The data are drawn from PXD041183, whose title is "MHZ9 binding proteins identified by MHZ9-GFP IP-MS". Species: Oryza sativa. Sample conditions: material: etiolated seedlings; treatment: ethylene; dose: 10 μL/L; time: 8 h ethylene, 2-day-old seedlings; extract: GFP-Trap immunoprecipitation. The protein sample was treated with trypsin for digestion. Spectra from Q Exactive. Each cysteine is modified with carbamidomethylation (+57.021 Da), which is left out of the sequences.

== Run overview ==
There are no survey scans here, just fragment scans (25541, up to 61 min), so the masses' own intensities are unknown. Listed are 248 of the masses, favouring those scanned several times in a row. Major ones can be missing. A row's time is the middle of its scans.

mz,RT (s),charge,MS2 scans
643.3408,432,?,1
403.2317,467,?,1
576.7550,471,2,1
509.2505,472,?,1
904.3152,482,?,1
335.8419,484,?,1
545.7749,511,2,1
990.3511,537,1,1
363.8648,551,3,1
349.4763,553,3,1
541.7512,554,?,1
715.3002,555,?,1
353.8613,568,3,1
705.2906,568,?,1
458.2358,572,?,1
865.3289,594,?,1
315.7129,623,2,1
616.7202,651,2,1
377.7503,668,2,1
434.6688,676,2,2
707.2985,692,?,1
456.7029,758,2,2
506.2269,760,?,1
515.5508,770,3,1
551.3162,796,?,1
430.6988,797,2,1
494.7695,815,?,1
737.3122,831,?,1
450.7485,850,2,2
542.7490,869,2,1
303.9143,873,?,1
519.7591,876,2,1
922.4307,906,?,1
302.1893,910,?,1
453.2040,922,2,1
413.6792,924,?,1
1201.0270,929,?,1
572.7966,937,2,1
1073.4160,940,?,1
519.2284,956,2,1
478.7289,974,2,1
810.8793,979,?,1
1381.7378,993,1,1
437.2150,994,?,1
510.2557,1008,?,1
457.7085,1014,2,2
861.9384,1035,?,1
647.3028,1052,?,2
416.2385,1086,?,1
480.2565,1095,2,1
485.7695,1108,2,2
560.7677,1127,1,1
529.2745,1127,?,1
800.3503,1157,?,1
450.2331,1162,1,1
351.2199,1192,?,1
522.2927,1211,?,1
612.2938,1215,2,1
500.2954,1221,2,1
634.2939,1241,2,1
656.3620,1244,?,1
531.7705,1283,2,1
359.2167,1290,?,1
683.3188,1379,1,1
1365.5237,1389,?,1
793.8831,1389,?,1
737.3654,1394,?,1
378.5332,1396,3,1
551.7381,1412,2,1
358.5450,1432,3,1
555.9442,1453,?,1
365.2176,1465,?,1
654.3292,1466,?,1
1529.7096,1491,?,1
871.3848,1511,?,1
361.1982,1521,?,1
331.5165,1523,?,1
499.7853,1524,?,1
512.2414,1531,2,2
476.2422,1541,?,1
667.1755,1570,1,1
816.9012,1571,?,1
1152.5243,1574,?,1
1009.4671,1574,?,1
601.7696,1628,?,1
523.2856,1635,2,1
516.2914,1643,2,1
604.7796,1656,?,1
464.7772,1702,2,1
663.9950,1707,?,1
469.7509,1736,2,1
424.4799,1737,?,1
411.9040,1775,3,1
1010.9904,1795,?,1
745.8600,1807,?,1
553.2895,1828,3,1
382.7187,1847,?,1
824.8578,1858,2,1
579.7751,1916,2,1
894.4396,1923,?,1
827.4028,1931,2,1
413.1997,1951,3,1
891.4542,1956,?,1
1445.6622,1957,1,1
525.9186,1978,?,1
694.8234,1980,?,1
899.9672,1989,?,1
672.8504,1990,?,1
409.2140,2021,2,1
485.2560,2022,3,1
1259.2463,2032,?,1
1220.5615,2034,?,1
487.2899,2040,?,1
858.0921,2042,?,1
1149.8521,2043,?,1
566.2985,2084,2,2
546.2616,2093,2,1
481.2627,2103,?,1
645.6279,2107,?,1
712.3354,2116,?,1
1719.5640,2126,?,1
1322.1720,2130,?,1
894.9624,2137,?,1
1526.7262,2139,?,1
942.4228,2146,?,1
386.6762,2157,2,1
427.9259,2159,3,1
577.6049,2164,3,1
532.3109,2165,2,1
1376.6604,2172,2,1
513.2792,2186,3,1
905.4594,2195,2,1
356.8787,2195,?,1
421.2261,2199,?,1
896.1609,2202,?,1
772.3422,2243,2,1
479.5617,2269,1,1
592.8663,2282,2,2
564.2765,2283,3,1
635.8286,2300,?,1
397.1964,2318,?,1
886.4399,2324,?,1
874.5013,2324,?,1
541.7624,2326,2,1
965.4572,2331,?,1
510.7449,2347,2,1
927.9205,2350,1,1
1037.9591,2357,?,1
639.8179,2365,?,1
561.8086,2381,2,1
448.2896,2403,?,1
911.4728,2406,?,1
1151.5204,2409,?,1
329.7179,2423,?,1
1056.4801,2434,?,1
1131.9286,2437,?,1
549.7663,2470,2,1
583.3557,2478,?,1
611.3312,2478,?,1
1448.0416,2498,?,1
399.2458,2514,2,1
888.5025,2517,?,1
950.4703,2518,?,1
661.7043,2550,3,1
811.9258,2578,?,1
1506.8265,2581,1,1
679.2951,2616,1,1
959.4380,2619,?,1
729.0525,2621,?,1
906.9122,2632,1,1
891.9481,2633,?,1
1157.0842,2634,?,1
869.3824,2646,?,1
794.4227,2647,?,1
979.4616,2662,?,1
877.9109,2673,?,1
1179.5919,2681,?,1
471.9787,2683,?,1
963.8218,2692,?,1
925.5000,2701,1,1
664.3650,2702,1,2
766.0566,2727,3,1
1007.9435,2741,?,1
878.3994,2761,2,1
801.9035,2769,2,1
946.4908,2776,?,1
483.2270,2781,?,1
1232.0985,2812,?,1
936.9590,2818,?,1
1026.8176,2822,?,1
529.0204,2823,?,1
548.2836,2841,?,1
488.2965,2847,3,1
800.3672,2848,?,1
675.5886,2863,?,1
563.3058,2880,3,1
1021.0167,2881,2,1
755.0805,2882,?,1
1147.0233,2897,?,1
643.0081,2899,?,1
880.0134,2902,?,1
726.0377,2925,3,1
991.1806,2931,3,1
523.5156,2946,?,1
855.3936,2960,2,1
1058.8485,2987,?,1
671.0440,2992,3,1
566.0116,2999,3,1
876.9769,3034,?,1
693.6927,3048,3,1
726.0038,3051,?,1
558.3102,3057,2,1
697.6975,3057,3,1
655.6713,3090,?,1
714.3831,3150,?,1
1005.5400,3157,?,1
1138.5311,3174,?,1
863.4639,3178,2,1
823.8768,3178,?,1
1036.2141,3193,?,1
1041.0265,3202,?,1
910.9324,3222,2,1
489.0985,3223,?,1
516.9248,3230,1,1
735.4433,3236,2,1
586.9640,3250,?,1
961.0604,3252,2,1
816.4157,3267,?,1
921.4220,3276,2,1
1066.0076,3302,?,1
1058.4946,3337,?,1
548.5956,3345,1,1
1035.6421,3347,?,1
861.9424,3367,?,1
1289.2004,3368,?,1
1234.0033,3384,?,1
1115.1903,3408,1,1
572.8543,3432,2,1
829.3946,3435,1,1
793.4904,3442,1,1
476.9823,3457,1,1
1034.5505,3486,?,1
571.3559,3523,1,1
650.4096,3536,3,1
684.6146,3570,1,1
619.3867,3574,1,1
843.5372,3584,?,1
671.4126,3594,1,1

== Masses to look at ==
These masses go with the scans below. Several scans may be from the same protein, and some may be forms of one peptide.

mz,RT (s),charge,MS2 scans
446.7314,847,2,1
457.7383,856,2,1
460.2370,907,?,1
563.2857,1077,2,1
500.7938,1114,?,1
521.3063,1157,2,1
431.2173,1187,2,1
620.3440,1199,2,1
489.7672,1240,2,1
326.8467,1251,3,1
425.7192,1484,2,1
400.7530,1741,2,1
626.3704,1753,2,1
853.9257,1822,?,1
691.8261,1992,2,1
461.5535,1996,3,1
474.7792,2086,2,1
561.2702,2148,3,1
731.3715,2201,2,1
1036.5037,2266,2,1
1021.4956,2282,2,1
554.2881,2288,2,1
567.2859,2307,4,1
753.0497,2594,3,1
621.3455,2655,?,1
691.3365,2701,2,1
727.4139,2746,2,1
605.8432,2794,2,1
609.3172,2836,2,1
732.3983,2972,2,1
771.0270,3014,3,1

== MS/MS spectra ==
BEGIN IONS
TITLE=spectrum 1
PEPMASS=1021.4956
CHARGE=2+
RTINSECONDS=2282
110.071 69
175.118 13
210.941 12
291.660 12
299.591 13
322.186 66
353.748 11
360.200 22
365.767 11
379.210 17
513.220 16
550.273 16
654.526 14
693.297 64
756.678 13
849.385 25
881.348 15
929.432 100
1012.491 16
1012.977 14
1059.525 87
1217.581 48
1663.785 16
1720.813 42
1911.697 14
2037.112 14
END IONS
Ion assignments: y18 2+ 929.43 | y10 1059.53 | imm(H) 110.07 | b3 322.19 | y6 693.30 | y12 1217.58 | y17 1720.81 | y8 849.39 | y3 360.20 | b4 379.21 | p-H2O 2+ 1012.49 | y16 1663.79 | b6 550.27 | p-NH3 2+ 1012.98 | y1 175.12
Potential peptides:
- ALHGGNFQGTPIGVSMDNAR, near certain, 99%

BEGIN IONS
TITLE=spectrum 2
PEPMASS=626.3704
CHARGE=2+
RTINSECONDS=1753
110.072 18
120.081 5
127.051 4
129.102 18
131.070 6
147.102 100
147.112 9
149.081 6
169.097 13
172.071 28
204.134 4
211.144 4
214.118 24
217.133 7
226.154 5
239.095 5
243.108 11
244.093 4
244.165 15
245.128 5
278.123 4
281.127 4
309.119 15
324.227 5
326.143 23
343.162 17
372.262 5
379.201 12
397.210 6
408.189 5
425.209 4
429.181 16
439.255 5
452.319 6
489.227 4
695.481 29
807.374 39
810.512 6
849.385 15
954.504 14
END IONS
Ion assignments: y6 695.48 | b2 214.12 | y1-H2O 129.10 | b3 343.16 | y2 244.17 | y1 147.11 | y7 810.51 | y2-H2O 226.15 | int(DPLL) 439.26 | y3 372.26 | int(PLL) 324.23 | b4-NH3 425.21
Potential peptides:
- VNEVDPLLKPK, near certain, 99%

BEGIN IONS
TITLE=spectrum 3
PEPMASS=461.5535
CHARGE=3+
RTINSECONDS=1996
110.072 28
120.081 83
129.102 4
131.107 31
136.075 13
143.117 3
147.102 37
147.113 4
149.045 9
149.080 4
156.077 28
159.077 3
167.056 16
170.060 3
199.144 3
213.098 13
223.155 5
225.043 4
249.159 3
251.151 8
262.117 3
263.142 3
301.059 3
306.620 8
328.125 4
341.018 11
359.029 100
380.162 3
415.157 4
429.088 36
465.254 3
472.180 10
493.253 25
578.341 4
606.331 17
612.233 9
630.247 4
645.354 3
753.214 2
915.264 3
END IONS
Ion assignments: imm(F) 120.08 | imm(H) 110.07 | y1 156.08 | b5 493.25 | b6 606.33 | y2 213.10 | y5 472.18 | y7-H2O 612.23 | b2 251.15 | y7-H2O 2+ 306.62 | a2 223.16 | y3 328.13 | a6 578.34 | y4 415.16 | y7 630.25 | int(GT) 159.08 | a5 465.25
Potential peptides:
- HLNAGIFGTGSDGH, near certain, 99%

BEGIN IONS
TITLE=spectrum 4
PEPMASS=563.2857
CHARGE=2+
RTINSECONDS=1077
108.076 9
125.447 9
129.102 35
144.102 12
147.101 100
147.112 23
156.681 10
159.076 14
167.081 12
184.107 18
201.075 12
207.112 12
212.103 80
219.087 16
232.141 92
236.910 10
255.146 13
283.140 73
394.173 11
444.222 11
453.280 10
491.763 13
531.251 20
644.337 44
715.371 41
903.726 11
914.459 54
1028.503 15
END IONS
Ion assignments: y2 232.14 | b2 212.10 | b3 283.14 | y9 914.46 | y6 644.34 | y7 715.37 | y5 531.25 | a2 184.11 | y10 1028.50 | a3 255.15 | b4-NH3 394.17 | y4 444.22
Potential peptides:
- PNAQAISPDGR, near certain, 99%

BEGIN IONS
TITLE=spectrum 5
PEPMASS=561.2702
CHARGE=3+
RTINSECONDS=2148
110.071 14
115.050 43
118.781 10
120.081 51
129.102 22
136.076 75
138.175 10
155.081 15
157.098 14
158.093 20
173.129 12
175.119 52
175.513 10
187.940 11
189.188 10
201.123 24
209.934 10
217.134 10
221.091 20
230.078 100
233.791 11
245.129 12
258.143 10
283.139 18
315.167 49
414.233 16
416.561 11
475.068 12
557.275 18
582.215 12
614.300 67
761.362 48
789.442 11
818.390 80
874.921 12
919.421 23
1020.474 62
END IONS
Ion assignments: b3 230.08 | y8 818.39 | imm(Y) 136.08 | y6 614.30 | y10 1020.47 | y1 175.12 | imm(F) 120.08 | y7 761.36 | b2 115.05 | int(VT) 201.12 | y9 919.42 | int(GV-CO) 129.10 | int(YG) 221.09 | y1-NH3 158.09 | y5 557.28 | int(GV) 157.10 | imm(H) 110.07 | int(VT-CO) 173.13 | int(GVT) 258.14
Potential peptides:
- GGDIYGVTTGFGGTSHR, near certain, 99%

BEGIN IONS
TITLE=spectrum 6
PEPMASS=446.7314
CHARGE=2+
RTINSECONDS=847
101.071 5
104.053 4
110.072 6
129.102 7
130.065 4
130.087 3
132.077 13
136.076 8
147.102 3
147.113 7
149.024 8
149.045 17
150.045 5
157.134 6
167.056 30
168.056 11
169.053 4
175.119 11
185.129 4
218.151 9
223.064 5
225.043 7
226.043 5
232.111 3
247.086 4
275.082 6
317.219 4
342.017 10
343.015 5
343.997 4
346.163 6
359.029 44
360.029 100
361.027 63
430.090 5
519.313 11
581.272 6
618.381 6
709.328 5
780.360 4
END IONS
Ion assignments: y5 519.31 | y2 218.15 | y1 147.11 | y1-H2O 129.10 | y6 618.38 | b2 275.08 | y3 317.22 | a2 247.09 | y1-NH3 130.09
Potential peptides:
- NCVTTVAK, very likely, 90%

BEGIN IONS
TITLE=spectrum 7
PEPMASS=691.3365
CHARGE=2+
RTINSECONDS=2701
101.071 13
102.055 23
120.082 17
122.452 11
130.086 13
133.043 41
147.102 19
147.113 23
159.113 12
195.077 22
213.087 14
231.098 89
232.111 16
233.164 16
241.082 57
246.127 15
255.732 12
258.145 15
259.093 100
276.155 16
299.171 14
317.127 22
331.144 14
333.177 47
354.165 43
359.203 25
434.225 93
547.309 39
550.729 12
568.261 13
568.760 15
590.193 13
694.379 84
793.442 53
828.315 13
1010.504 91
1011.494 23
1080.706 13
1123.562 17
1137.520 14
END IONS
Ion assignments: b2 259.09 | y4 434.23 | y9 1010.50 | a2 231.10 | y6 694.38 | b2-H2O 241.08 | y7 793.44 | y3 333.18 | b3-H2O 354.17 | imm(C(cam)) 133.04 | y5 547.31 | y1 147.11 | a1 102.06 | int(GCV) 317.13 | imm(F) 120.08 | y2 276.16 | y2-H2O 258.15 | int(LGC) 331.14 | y1-NH3 130.09
Potential peptides:
- EELGCVFLTGEK, near certain, 99%

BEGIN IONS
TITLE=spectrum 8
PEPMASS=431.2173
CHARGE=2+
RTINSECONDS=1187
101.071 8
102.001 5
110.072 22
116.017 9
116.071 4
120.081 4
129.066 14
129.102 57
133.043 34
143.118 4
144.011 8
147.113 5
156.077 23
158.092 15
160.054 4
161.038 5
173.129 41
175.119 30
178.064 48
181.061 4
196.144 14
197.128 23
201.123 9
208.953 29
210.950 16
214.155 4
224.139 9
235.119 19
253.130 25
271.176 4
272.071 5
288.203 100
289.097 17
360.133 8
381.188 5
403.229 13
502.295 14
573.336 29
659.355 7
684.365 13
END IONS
Ion assignments: y2 288.20 | a1 133.04 | y1 175.12 | y5 573.34 | b2 289.10 | y1-NH3 158.09 | y4 502.30 | y3 403.23 | y6-NH3 684.37 | imm(Q) 101.07 | b3 360.13 | b2-NH3 272.07 | y2-NH3 271.18
Potential peptides:
- CQAVDLR, near certain, 99%

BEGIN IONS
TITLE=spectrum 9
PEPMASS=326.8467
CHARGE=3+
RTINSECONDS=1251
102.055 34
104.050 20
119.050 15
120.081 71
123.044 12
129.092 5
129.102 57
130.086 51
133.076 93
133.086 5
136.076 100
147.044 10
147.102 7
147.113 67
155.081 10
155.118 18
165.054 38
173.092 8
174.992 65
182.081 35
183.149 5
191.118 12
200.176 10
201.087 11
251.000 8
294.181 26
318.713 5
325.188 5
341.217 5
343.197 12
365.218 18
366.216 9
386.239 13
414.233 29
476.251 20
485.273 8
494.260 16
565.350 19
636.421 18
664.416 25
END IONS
Ion assignments: imm(F) 120.08 | y1 147.11 | y1-H2O 129.10 | y1-NH3 130.09 | imm(E) 102.06 | b4 414.23 | y2 294.18 | y4-H2O 476.25 | y3 365.22 | y4 494.26 | a4 386.24 | b3 343.20 | a2 200.18 | b5 485.27 | b3-H2O 325.19
Potential peptides:
- KVDAAEAFK, near certain, 99%

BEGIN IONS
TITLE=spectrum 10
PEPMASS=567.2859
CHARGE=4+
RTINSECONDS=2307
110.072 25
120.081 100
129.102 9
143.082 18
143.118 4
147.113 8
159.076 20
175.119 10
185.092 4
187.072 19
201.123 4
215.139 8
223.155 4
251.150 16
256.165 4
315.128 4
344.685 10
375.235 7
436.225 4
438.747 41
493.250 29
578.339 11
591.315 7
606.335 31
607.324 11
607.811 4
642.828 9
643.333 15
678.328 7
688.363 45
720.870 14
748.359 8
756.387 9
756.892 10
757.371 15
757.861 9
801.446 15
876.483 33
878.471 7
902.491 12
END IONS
Compared with scan 3, this peptide measures about 883.48 Da heavier. The peaks in common include scan 3's b2, b5 and b6.
Ion assignments: imm(F) 120.08 | y6 688.36 | b6 606.34 | b5 493.25 | imm(H) 110.07 | int(GT) 159.08 | b2 251.15 | y15 2+ 757.37 | y7 801.45 | y8 902.49 | a6 578.34 | y6 2+ 344.69 | y1 175.12 | int(TL) 215.14 | y15-H2O 2+ 748.36 | y3 375.24 | y13 2+ 678.33 | y5 591.32 | a2 223.16 | int(PS) 185.09 | b4 436.23 | int(TV) 201.12
Potential peptides:
- HLNAGIFGTGSDGHTLPSETVR, near certain, 99%

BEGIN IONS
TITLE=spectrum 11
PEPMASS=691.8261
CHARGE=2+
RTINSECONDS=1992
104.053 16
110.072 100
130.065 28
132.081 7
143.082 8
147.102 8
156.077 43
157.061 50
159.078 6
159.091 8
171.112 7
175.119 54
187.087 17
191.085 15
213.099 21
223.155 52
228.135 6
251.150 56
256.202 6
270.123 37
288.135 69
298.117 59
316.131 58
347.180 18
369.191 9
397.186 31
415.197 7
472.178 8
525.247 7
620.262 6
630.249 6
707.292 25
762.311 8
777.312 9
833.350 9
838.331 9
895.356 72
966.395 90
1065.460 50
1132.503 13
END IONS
The same neutral mass as scan 3, in a different charge state and at about the same time. Shared peaks include scan 3's b2, y1, y2, y5 and y7.
Ion assignments: imm(H) 110.07 | b2 251.15 | a2 223.16 | y1 156.08 | y2 213.10 | b3-H2O 347.18 | y12 1132.50 | y8 777.31 | y5 472.18 | y7 630.25
Potential peptides:
- HLNAGIFGTGSDGH, very likely, 90%

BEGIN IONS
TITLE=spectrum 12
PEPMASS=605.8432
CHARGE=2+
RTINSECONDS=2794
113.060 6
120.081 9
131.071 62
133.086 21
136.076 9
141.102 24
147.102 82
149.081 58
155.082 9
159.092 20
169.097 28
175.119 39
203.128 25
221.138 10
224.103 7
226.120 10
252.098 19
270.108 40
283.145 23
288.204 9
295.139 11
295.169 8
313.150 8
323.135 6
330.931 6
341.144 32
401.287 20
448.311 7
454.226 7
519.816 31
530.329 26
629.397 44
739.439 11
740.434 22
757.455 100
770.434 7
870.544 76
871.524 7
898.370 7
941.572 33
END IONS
Ion assignments: y6 757.46 | y7 870.54 | y5 629.40 | b3 270.11 | y1 175.12 | y8 941.57 | b4 341.14 | y9 2+ 519.82 | int(PA) 169.10 | y4 530.33 | int(PA-CO) 141.10 | y6-NH3 740.43 | y3 401.29 | b3-H2O 252.10 | y6-H2O 739.44 | int(GPA) 226.12 | y2 288.20 | int(GP) 155.08 | a4 313.15 | b5 454.23 | b4-H2O 323.14
Potential peptides:
- DGPALQVELLR, near certain, 99%

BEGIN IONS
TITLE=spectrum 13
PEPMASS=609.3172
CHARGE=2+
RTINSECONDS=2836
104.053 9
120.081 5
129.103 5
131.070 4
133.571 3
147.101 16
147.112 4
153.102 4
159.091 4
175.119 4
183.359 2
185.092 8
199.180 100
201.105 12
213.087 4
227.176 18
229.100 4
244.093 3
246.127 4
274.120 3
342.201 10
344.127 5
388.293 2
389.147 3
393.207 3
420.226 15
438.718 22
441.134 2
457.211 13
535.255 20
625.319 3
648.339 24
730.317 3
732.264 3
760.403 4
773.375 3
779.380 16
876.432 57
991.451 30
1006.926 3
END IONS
Ion assignments: a2 199.18 | y7 876.43 | y8 991.45 | y5 648.34 | y7 2+ 438.72 | y4 535.26 | b2 227.18 | y6 779.38 | y3 420.23 | int(IDPM) 457.21 | int(PM-CO) 201.11 | b3 342.20 | imm(M) 104.05 | int(DP-CO) 185.09 | y1-H2O 129.10 | int(DPM) 344.13 | y1 147.11 | int(PM) 229.10 | int(DP) 213.09 | int(CL-CO) 246.13 | int(CL) 274.12 | int(LDC) 389.15
Potential peptides:
- LIDPMLDCLK, near certain, 99%

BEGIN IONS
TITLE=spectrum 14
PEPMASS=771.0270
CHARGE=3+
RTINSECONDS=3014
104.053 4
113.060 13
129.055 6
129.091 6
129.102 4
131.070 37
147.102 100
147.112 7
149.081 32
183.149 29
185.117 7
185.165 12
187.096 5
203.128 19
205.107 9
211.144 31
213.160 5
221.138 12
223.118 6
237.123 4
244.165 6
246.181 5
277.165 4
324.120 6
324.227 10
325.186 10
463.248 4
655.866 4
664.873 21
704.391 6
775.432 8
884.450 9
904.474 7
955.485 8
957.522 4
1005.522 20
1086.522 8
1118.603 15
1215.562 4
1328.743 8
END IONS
Ion assignments: y8 884.45 | y9 955.49 | y10 1086.52 | y1 147.11 | b3-H2O 324.12 | y2 246.18 | y1-H2O 129.10 | y11 1215.56 | imm(M) 104.05
Potential peptides:
- EDPLNWGAAAAEMAGSHLDEVK, very likely, 90%

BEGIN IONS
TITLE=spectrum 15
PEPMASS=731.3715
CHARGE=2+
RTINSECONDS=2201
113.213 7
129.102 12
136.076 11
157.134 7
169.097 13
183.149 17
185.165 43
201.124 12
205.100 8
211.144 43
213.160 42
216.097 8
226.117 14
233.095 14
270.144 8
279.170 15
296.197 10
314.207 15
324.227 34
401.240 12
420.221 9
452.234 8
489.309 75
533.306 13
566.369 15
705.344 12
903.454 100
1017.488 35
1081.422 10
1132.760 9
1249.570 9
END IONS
Ion assignments: y9 903.45 | a2 185.17 | b2 213.16 | y10 1017.49 | b3 314.21 | int(TM) 233.10 | y5 533.31 | y7 705.34 | int(LS) 201.12 | b3-H2O 296.20 | y12 1249.57 | y4 420.22 | int(TM-CO) 205.10 | y9 2+ 452.23
Potential peptides:
- VLTMNPTGDLSSAR, near certain, 99%

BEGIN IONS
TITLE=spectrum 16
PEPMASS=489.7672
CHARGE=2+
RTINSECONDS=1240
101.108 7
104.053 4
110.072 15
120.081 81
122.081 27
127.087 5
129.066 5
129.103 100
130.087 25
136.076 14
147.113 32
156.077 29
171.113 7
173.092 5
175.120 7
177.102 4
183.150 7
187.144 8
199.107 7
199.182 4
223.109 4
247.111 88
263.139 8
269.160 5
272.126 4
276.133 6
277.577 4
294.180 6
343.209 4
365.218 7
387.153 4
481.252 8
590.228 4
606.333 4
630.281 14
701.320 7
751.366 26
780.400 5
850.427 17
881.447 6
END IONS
The same neutral mass as scan 9, in a different charge state and at about the same time. Shared peaks include that scan's y1, y2 and y3.
Ion assignments: y1-H2O 129.10 | imm(F) 120.08 | y1 147.11 | y7 751.37 | y1-NH3 130.09 | y8 850.43 | p-NH3 2+ 481.25 | b4-NH3 2+ 199.11 | a1 101.11 | y3 365.22 | y2 294.18 | int(DAAE) 387.15 | int(AAE) 272.13
Potential peptides:
- KVDAAEAFK, near certain, 99%

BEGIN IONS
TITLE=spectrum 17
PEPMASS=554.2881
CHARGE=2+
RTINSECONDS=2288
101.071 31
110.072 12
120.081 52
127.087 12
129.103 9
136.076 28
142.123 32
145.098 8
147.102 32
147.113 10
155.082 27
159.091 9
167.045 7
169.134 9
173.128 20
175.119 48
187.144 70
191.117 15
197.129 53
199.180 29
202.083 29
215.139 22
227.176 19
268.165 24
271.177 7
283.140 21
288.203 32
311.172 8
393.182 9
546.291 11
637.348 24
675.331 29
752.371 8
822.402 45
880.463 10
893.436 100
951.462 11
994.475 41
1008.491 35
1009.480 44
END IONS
Ion assignments: y7 893.44 | a2 187.14 | b2-H2O 197.13 | imm(F) 120.08 | y1 175.12 | y6 822.40 | y8 994.48 | y2 288.20 | y5 675.33 | b3-H2O 268.17 | b2 215.14 | y4 546.29 | y2-NH3 271.18
Potential peptides:
- ITAFEEELR, near certain, 99%

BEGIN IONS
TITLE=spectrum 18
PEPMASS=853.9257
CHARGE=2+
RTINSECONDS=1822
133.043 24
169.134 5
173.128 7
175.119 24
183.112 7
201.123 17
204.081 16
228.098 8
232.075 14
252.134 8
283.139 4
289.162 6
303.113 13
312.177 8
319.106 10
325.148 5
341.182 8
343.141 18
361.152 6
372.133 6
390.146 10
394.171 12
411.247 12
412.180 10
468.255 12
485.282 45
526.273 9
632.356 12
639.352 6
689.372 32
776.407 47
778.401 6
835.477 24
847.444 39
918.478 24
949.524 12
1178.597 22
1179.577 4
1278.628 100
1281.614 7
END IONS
Ion assignments: y7 835.48 | y1 175.12 | y10 1178.60 | a2 201.12 | y3 411.25 | y8 949.52 | b4-H2O 412.18 | y4 526.27 | y2 312.18 | y5 639.35 | b3-H2O 325.15
Potential peptides:
- EVNSVNDNPVIDVHR, near certain, 99%

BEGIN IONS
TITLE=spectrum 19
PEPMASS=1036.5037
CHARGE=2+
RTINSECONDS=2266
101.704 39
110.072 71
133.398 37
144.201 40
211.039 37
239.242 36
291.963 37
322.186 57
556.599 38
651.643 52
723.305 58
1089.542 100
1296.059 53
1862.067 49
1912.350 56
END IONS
Ion assignments: y10 1089.54 | imm(H) 110.07 | y6 723.31 | b3 322.19
Potential peptides:
- ALHGGNFQGTPIGVSMDNTR, toss-up, 60%

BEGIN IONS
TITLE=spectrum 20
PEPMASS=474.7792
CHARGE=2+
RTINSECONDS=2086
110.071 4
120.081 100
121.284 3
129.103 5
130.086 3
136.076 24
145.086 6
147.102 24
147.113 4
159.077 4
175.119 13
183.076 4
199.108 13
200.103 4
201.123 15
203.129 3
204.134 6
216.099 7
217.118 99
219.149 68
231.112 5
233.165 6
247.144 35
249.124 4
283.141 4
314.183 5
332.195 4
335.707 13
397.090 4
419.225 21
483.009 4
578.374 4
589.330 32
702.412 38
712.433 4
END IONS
Ion assignments: imm(F) 120.08 | a2 219.15 | y7 702.41 | b2 247.14 | y6 589.33 | y4 419.23 | int(IS) 201.12 | int(SQ) 216.10 | y2 204.13 | y1-H2O 129.10 | y3-H2O 314.18 | y1 147.11 | y3 332.20 | y1-NH3 130.09
Potential peptides:
- VFLGISQGK, near certain, 99%

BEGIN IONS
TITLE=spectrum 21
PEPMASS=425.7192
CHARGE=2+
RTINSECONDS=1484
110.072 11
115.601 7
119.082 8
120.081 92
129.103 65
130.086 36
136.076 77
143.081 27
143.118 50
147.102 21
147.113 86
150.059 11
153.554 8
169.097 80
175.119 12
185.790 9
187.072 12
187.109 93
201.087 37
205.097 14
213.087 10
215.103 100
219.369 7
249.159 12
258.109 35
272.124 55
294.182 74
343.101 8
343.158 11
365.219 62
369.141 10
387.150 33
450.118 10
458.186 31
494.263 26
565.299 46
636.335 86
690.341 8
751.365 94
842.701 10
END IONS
Compared with scan 9, this peptide measures about 128.09 Da lighter. Recurring here: scan 9's y1, y2, y3 and y4. Moved by the same mass: that scan's b3 to 215.10 (b2 here).
Ion assignments: b2 215.10 | y7 751.37 | a2 187.11 | imm(F) 120.08 | y1 147.11 | y6 636.34 | y2 294.18 | y1-H2O 129.10 | y3 365.22 | int(AAE) 272.12 | y5 565.30 | int(AE) 201.09 | y1-NH3 130.09 | int(DAA) 258.11 | int(DAAE) 387.15 | int(AA) 143.08 | y4 494.26 | int(DA) 187.07
Potential peptides:
- VDAAEAFK, near certain, 99%

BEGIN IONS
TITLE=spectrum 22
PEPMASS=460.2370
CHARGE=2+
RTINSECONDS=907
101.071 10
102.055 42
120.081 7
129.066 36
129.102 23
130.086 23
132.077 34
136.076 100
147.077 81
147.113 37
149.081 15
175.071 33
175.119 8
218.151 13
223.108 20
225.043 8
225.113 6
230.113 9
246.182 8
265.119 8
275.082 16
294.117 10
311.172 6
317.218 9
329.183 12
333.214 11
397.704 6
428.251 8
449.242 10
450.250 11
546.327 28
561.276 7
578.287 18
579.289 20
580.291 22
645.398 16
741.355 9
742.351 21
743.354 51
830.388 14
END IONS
Ion assignments: y1 147.11 | y5 546.33 | y1-H2O 129.10 | y1-NH3 130.09 | b2 275.08 | y6 645.40 | y2 218.15 | imm(Q) 101.07 | y3 317.22 | y4-NH3 428.25
Potential peptides:
- NCVTQVAK, near certain, 99%

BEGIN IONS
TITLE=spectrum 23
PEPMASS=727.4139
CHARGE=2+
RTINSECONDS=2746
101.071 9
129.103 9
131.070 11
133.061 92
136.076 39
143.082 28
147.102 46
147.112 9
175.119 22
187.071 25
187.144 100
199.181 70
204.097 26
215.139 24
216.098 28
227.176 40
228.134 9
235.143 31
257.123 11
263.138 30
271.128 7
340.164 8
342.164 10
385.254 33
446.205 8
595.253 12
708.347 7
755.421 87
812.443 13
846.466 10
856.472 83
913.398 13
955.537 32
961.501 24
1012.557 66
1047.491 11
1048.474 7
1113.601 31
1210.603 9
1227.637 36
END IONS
Ion assignments: y6 755.42 | y7 856.47 | a2 199.18 | y9 1012.56 | b2 227.18 | y11 1227.64 | y3 385.25 | y8 955.54 | y10 1113.60 | int(NT) 216.10 | y1 175.12 | int(LN) 228.13
Potential peptides:
- LLNTGVTPCLPLR, near certain, 99%

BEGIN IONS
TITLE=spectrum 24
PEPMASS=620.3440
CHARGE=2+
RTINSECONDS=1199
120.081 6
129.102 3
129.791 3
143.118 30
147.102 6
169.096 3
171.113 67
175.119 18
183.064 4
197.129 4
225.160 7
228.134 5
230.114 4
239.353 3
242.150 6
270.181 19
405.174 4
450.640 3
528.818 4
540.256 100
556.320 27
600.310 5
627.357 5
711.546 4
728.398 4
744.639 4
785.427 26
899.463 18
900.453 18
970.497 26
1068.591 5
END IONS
Ion assignments: b2 171.11 | a2 143.12 | y5 556.32 | y8 785.43 | y10 970.50 | b3 270.18 | y9 899.46 | y1 175.12 | int(AVA) 242.15 | y6 627.36 | int(GTA) 230.11 | y7 728.40 | int(PV) 197.13 | int(AP) 169.10
Potential peptides:
- VAVANGTAPVANR, near certain, 99%

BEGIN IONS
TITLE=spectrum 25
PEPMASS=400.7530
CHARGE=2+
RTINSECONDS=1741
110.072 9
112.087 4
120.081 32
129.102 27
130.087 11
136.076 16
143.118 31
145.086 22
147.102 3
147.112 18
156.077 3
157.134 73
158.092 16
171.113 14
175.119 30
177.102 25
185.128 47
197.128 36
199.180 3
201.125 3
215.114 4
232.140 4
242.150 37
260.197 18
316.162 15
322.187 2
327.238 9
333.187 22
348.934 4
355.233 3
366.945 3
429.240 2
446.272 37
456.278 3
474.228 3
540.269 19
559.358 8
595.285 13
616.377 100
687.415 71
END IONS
Ion assignments: y6 616.38 | a2 157.13 | y7 687.42 | b2 185.13 | y4 446.27 | b3 242.15 | int(GL-CO) 143.12 | y1 175.12 | y3 333.19 | y1-NH3 158.09 | y3-NH3 316.16 | int(GL) 171.11 | a4 327.24 | y5 559.36 | imm(R-NH3) 112.09 | y2 232.14 | y2-NH3 215.11 | b4 355.23
Potential peptides:
- IAGLITGR, near certain, 99%

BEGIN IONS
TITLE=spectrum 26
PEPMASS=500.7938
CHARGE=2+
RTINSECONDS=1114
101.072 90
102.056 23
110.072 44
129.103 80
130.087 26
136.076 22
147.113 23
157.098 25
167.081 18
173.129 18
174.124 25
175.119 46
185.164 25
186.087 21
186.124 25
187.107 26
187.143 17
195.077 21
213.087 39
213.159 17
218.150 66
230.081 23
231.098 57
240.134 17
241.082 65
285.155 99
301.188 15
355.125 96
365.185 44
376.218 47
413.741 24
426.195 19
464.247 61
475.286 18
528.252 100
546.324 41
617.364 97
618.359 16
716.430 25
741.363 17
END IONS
Ion assignments: b3 285.16 | y7 617.36 | imm(Q) 101.07 | a2 129.10 | y2 218.15 | y4 376.22 | y6 546.32 | y1-NH3 130.09 | y8 716.43 | b2 157.10 | y9-H2O 2+ 413.74 | y1 147.11 | y5 475.29
Potential peptides:
- VGQVAAVSAAK, near certain, 99%

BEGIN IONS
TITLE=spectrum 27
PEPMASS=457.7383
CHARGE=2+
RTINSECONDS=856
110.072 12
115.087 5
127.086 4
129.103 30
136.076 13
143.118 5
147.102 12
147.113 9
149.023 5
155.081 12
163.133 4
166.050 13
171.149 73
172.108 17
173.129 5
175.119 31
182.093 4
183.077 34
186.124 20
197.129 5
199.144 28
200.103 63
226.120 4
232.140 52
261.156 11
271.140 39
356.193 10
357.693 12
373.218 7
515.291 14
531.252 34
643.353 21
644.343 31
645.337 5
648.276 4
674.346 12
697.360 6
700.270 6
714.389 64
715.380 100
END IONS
Relative to scan 4, the neutral mass is about 211.09 Da lighter. Recurring here: scan 4's y2, y5, y6 and y7.
Ion assignments: y7 715.38 | b2 200.10 | y2 232.14 | b3 271.14 | b2-NH3 183.08 | y5 531.25 | y1 175.12 | y6 644.34 | a2 172.11 | y7-H2O 697.36 | b2-H2O 182.09
Potential peptides:
- AQAISPDGR, near certain, 99%

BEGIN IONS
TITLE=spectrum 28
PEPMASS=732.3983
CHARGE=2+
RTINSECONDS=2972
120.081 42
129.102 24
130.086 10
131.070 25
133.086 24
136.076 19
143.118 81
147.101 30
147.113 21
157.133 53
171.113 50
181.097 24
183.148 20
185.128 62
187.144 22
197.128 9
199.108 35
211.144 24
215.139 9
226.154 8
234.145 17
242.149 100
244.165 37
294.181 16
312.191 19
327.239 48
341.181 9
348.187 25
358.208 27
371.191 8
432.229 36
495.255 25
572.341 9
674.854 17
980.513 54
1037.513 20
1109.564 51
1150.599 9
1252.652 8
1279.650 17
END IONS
Ion assignments: b3 242.15 | int(GI-CO) 143.12 | b2 185.13 | y9 980.51 | a2 157.13 | y10 1109.56 | int(GI) 171.11 | imm(F) 120.08 | y2 244.17 | y3 358.21 | y1-H2O 129.10 | int(TL-CO) 187.14 | y1 147.11 | y1-NH3 130.09 | int(TL) 215.14 | y5 572.34 | y3-NH3 341.18 | int(TL-H2O) 197.13 | y2-H2O 226.15 | int(AGIE) 371.19
Potential peptides:
- LAGIEGGFFTLNPK, near certain, 99%

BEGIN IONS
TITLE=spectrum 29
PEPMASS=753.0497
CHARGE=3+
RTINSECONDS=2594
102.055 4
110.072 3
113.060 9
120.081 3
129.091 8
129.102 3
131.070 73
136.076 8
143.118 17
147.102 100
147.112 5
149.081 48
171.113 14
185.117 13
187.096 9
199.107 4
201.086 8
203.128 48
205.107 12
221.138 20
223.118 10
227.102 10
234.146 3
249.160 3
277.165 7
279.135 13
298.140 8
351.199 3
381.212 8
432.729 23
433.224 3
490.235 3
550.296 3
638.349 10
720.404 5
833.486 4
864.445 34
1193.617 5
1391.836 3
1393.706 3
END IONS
Ion assignments: y8 864.45 | y8 2+ 432.73 | a2 143.12 | b2 171.11 | y6 638.35 | y3 381.21 | int(AEP) 298.14 | y1 147.11 | b7 720.40 | b12 1193.62 | b8 833.49 | imm(E) 102.06 | y1-H2O 129.10 | y2 234.15 | y5-NH3 550.30 | imm(F) 120.08 | imm(H) 110.07 | b14 1393.71
Potential peptides:
- AVLVEHALTSGDAEPEASVFSK, very likely, 90%

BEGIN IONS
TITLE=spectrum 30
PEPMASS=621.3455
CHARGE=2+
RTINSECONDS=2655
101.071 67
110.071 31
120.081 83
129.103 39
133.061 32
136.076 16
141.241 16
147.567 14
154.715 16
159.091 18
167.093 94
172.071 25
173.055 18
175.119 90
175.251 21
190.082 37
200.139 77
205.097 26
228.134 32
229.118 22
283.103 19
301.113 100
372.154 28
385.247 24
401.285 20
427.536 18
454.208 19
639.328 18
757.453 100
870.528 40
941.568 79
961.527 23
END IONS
Ion assignments: y6 757.45 | b3 301.11 | y1 175.12 | y8 941.57 | imm(Q) 101.07 | y7 870.53 | b4 372.15 | y3 401.29 | b3-H2O 283.10 | b2 173.06
Potential peptides:
- DGQALQVELLR, very likely, 95%

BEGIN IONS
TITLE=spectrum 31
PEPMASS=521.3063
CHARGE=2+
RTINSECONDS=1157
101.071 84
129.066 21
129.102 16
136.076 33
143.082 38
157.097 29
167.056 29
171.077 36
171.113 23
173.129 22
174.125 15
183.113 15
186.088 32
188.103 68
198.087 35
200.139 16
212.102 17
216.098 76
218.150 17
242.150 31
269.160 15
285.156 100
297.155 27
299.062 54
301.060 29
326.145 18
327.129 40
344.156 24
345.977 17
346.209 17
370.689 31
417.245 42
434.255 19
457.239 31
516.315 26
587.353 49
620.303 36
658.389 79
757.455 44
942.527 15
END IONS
Ion assignments: b3 285.16 | imm(Q) 101.07 | y7 658.39 | y6 587.35 | y8 757.46 | y4 417.25 | int(VAA) 242.15 | b2 157.10 | y5 516.32 | y3 346.21 | y2 218.15 | y2-H2O 200.14 | a2 129.10
Potential peptides:
- VGQVAAVAQAK, near certain, 99%

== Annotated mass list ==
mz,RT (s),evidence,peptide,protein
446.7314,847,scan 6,NCVTTVAK,a variant or close relative of PAL
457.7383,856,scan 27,AQAISPDGR,PAL
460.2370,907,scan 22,NCVTQVAK,PAL
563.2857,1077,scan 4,PNAQAISPDGR,PAL
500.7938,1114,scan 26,VGQVAAVSAAK,a variant or close relative of PAL
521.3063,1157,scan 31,VGQVAAVAQAK,PAL
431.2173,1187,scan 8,CQAVDLR,PAL (or a close relative)
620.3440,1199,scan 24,VAVANGTAPVANR,PAL
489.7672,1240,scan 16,KVDAAEAFK,PAL
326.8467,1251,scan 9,KVDAAEAFK,PAL
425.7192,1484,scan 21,VDAAEAFK,PAL
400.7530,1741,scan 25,IAGLITGR,PAL
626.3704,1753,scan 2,VNEVDPLLKPK,a variant or close relative of PAL
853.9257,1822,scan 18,EVNSVNDNPVIDVHR,PAL
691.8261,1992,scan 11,HLNAGIFGTGSDGH,PAL
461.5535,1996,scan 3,HLNAGIFGTGSDGH,PAL
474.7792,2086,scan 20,VFLGISQGK,PAL
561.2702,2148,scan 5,GGDIYGVTTGFGGTSHR,PAL
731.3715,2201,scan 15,VLTMNPTGDLSSAR,PAL
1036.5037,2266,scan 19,ALHGGNFQGTPIGVSMDNTR (uncertain),"a variant or close relative of PAL, if the peptide is right"
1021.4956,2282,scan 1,ALHGGNFQGTPIGVSMDNAR,PAL
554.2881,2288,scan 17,ITAFEEELR,a variant or close relative of PAL
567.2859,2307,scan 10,HLNAGIFGTGSDGHTLPSETVR,PAL
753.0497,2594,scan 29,AVLVEHALTSGDAEPEASVFSK,PAL
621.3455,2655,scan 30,DGQALQVELLR,a variant or close relative of PAL
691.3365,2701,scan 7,EELGCVFLTGEK,PAL
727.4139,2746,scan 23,LLNTGVTPCLPLR,PAL
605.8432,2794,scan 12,DGPALQVELLR,PAL
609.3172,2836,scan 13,LIDPMLDCLK,PAL
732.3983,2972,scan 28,LAGIEGGFFTLNPK,PAL
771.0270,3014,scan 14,EDPLNWGAAAAEMAGSHLDEVK,PAL

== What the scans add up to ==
- Scans 1, 2, 3, 4, 5, 6, 7, 8, 9, 10, 11, 12, 13, 14, 15, 16, 17, 18, 20, 21, 22, 23, 24, 25, 26, 27, 28, 29, 30 and 31: 28 peptides of Phenylalanine ammonia-lyase (PAL, P14717) or of its close relatives. Scan 19 may belong here too.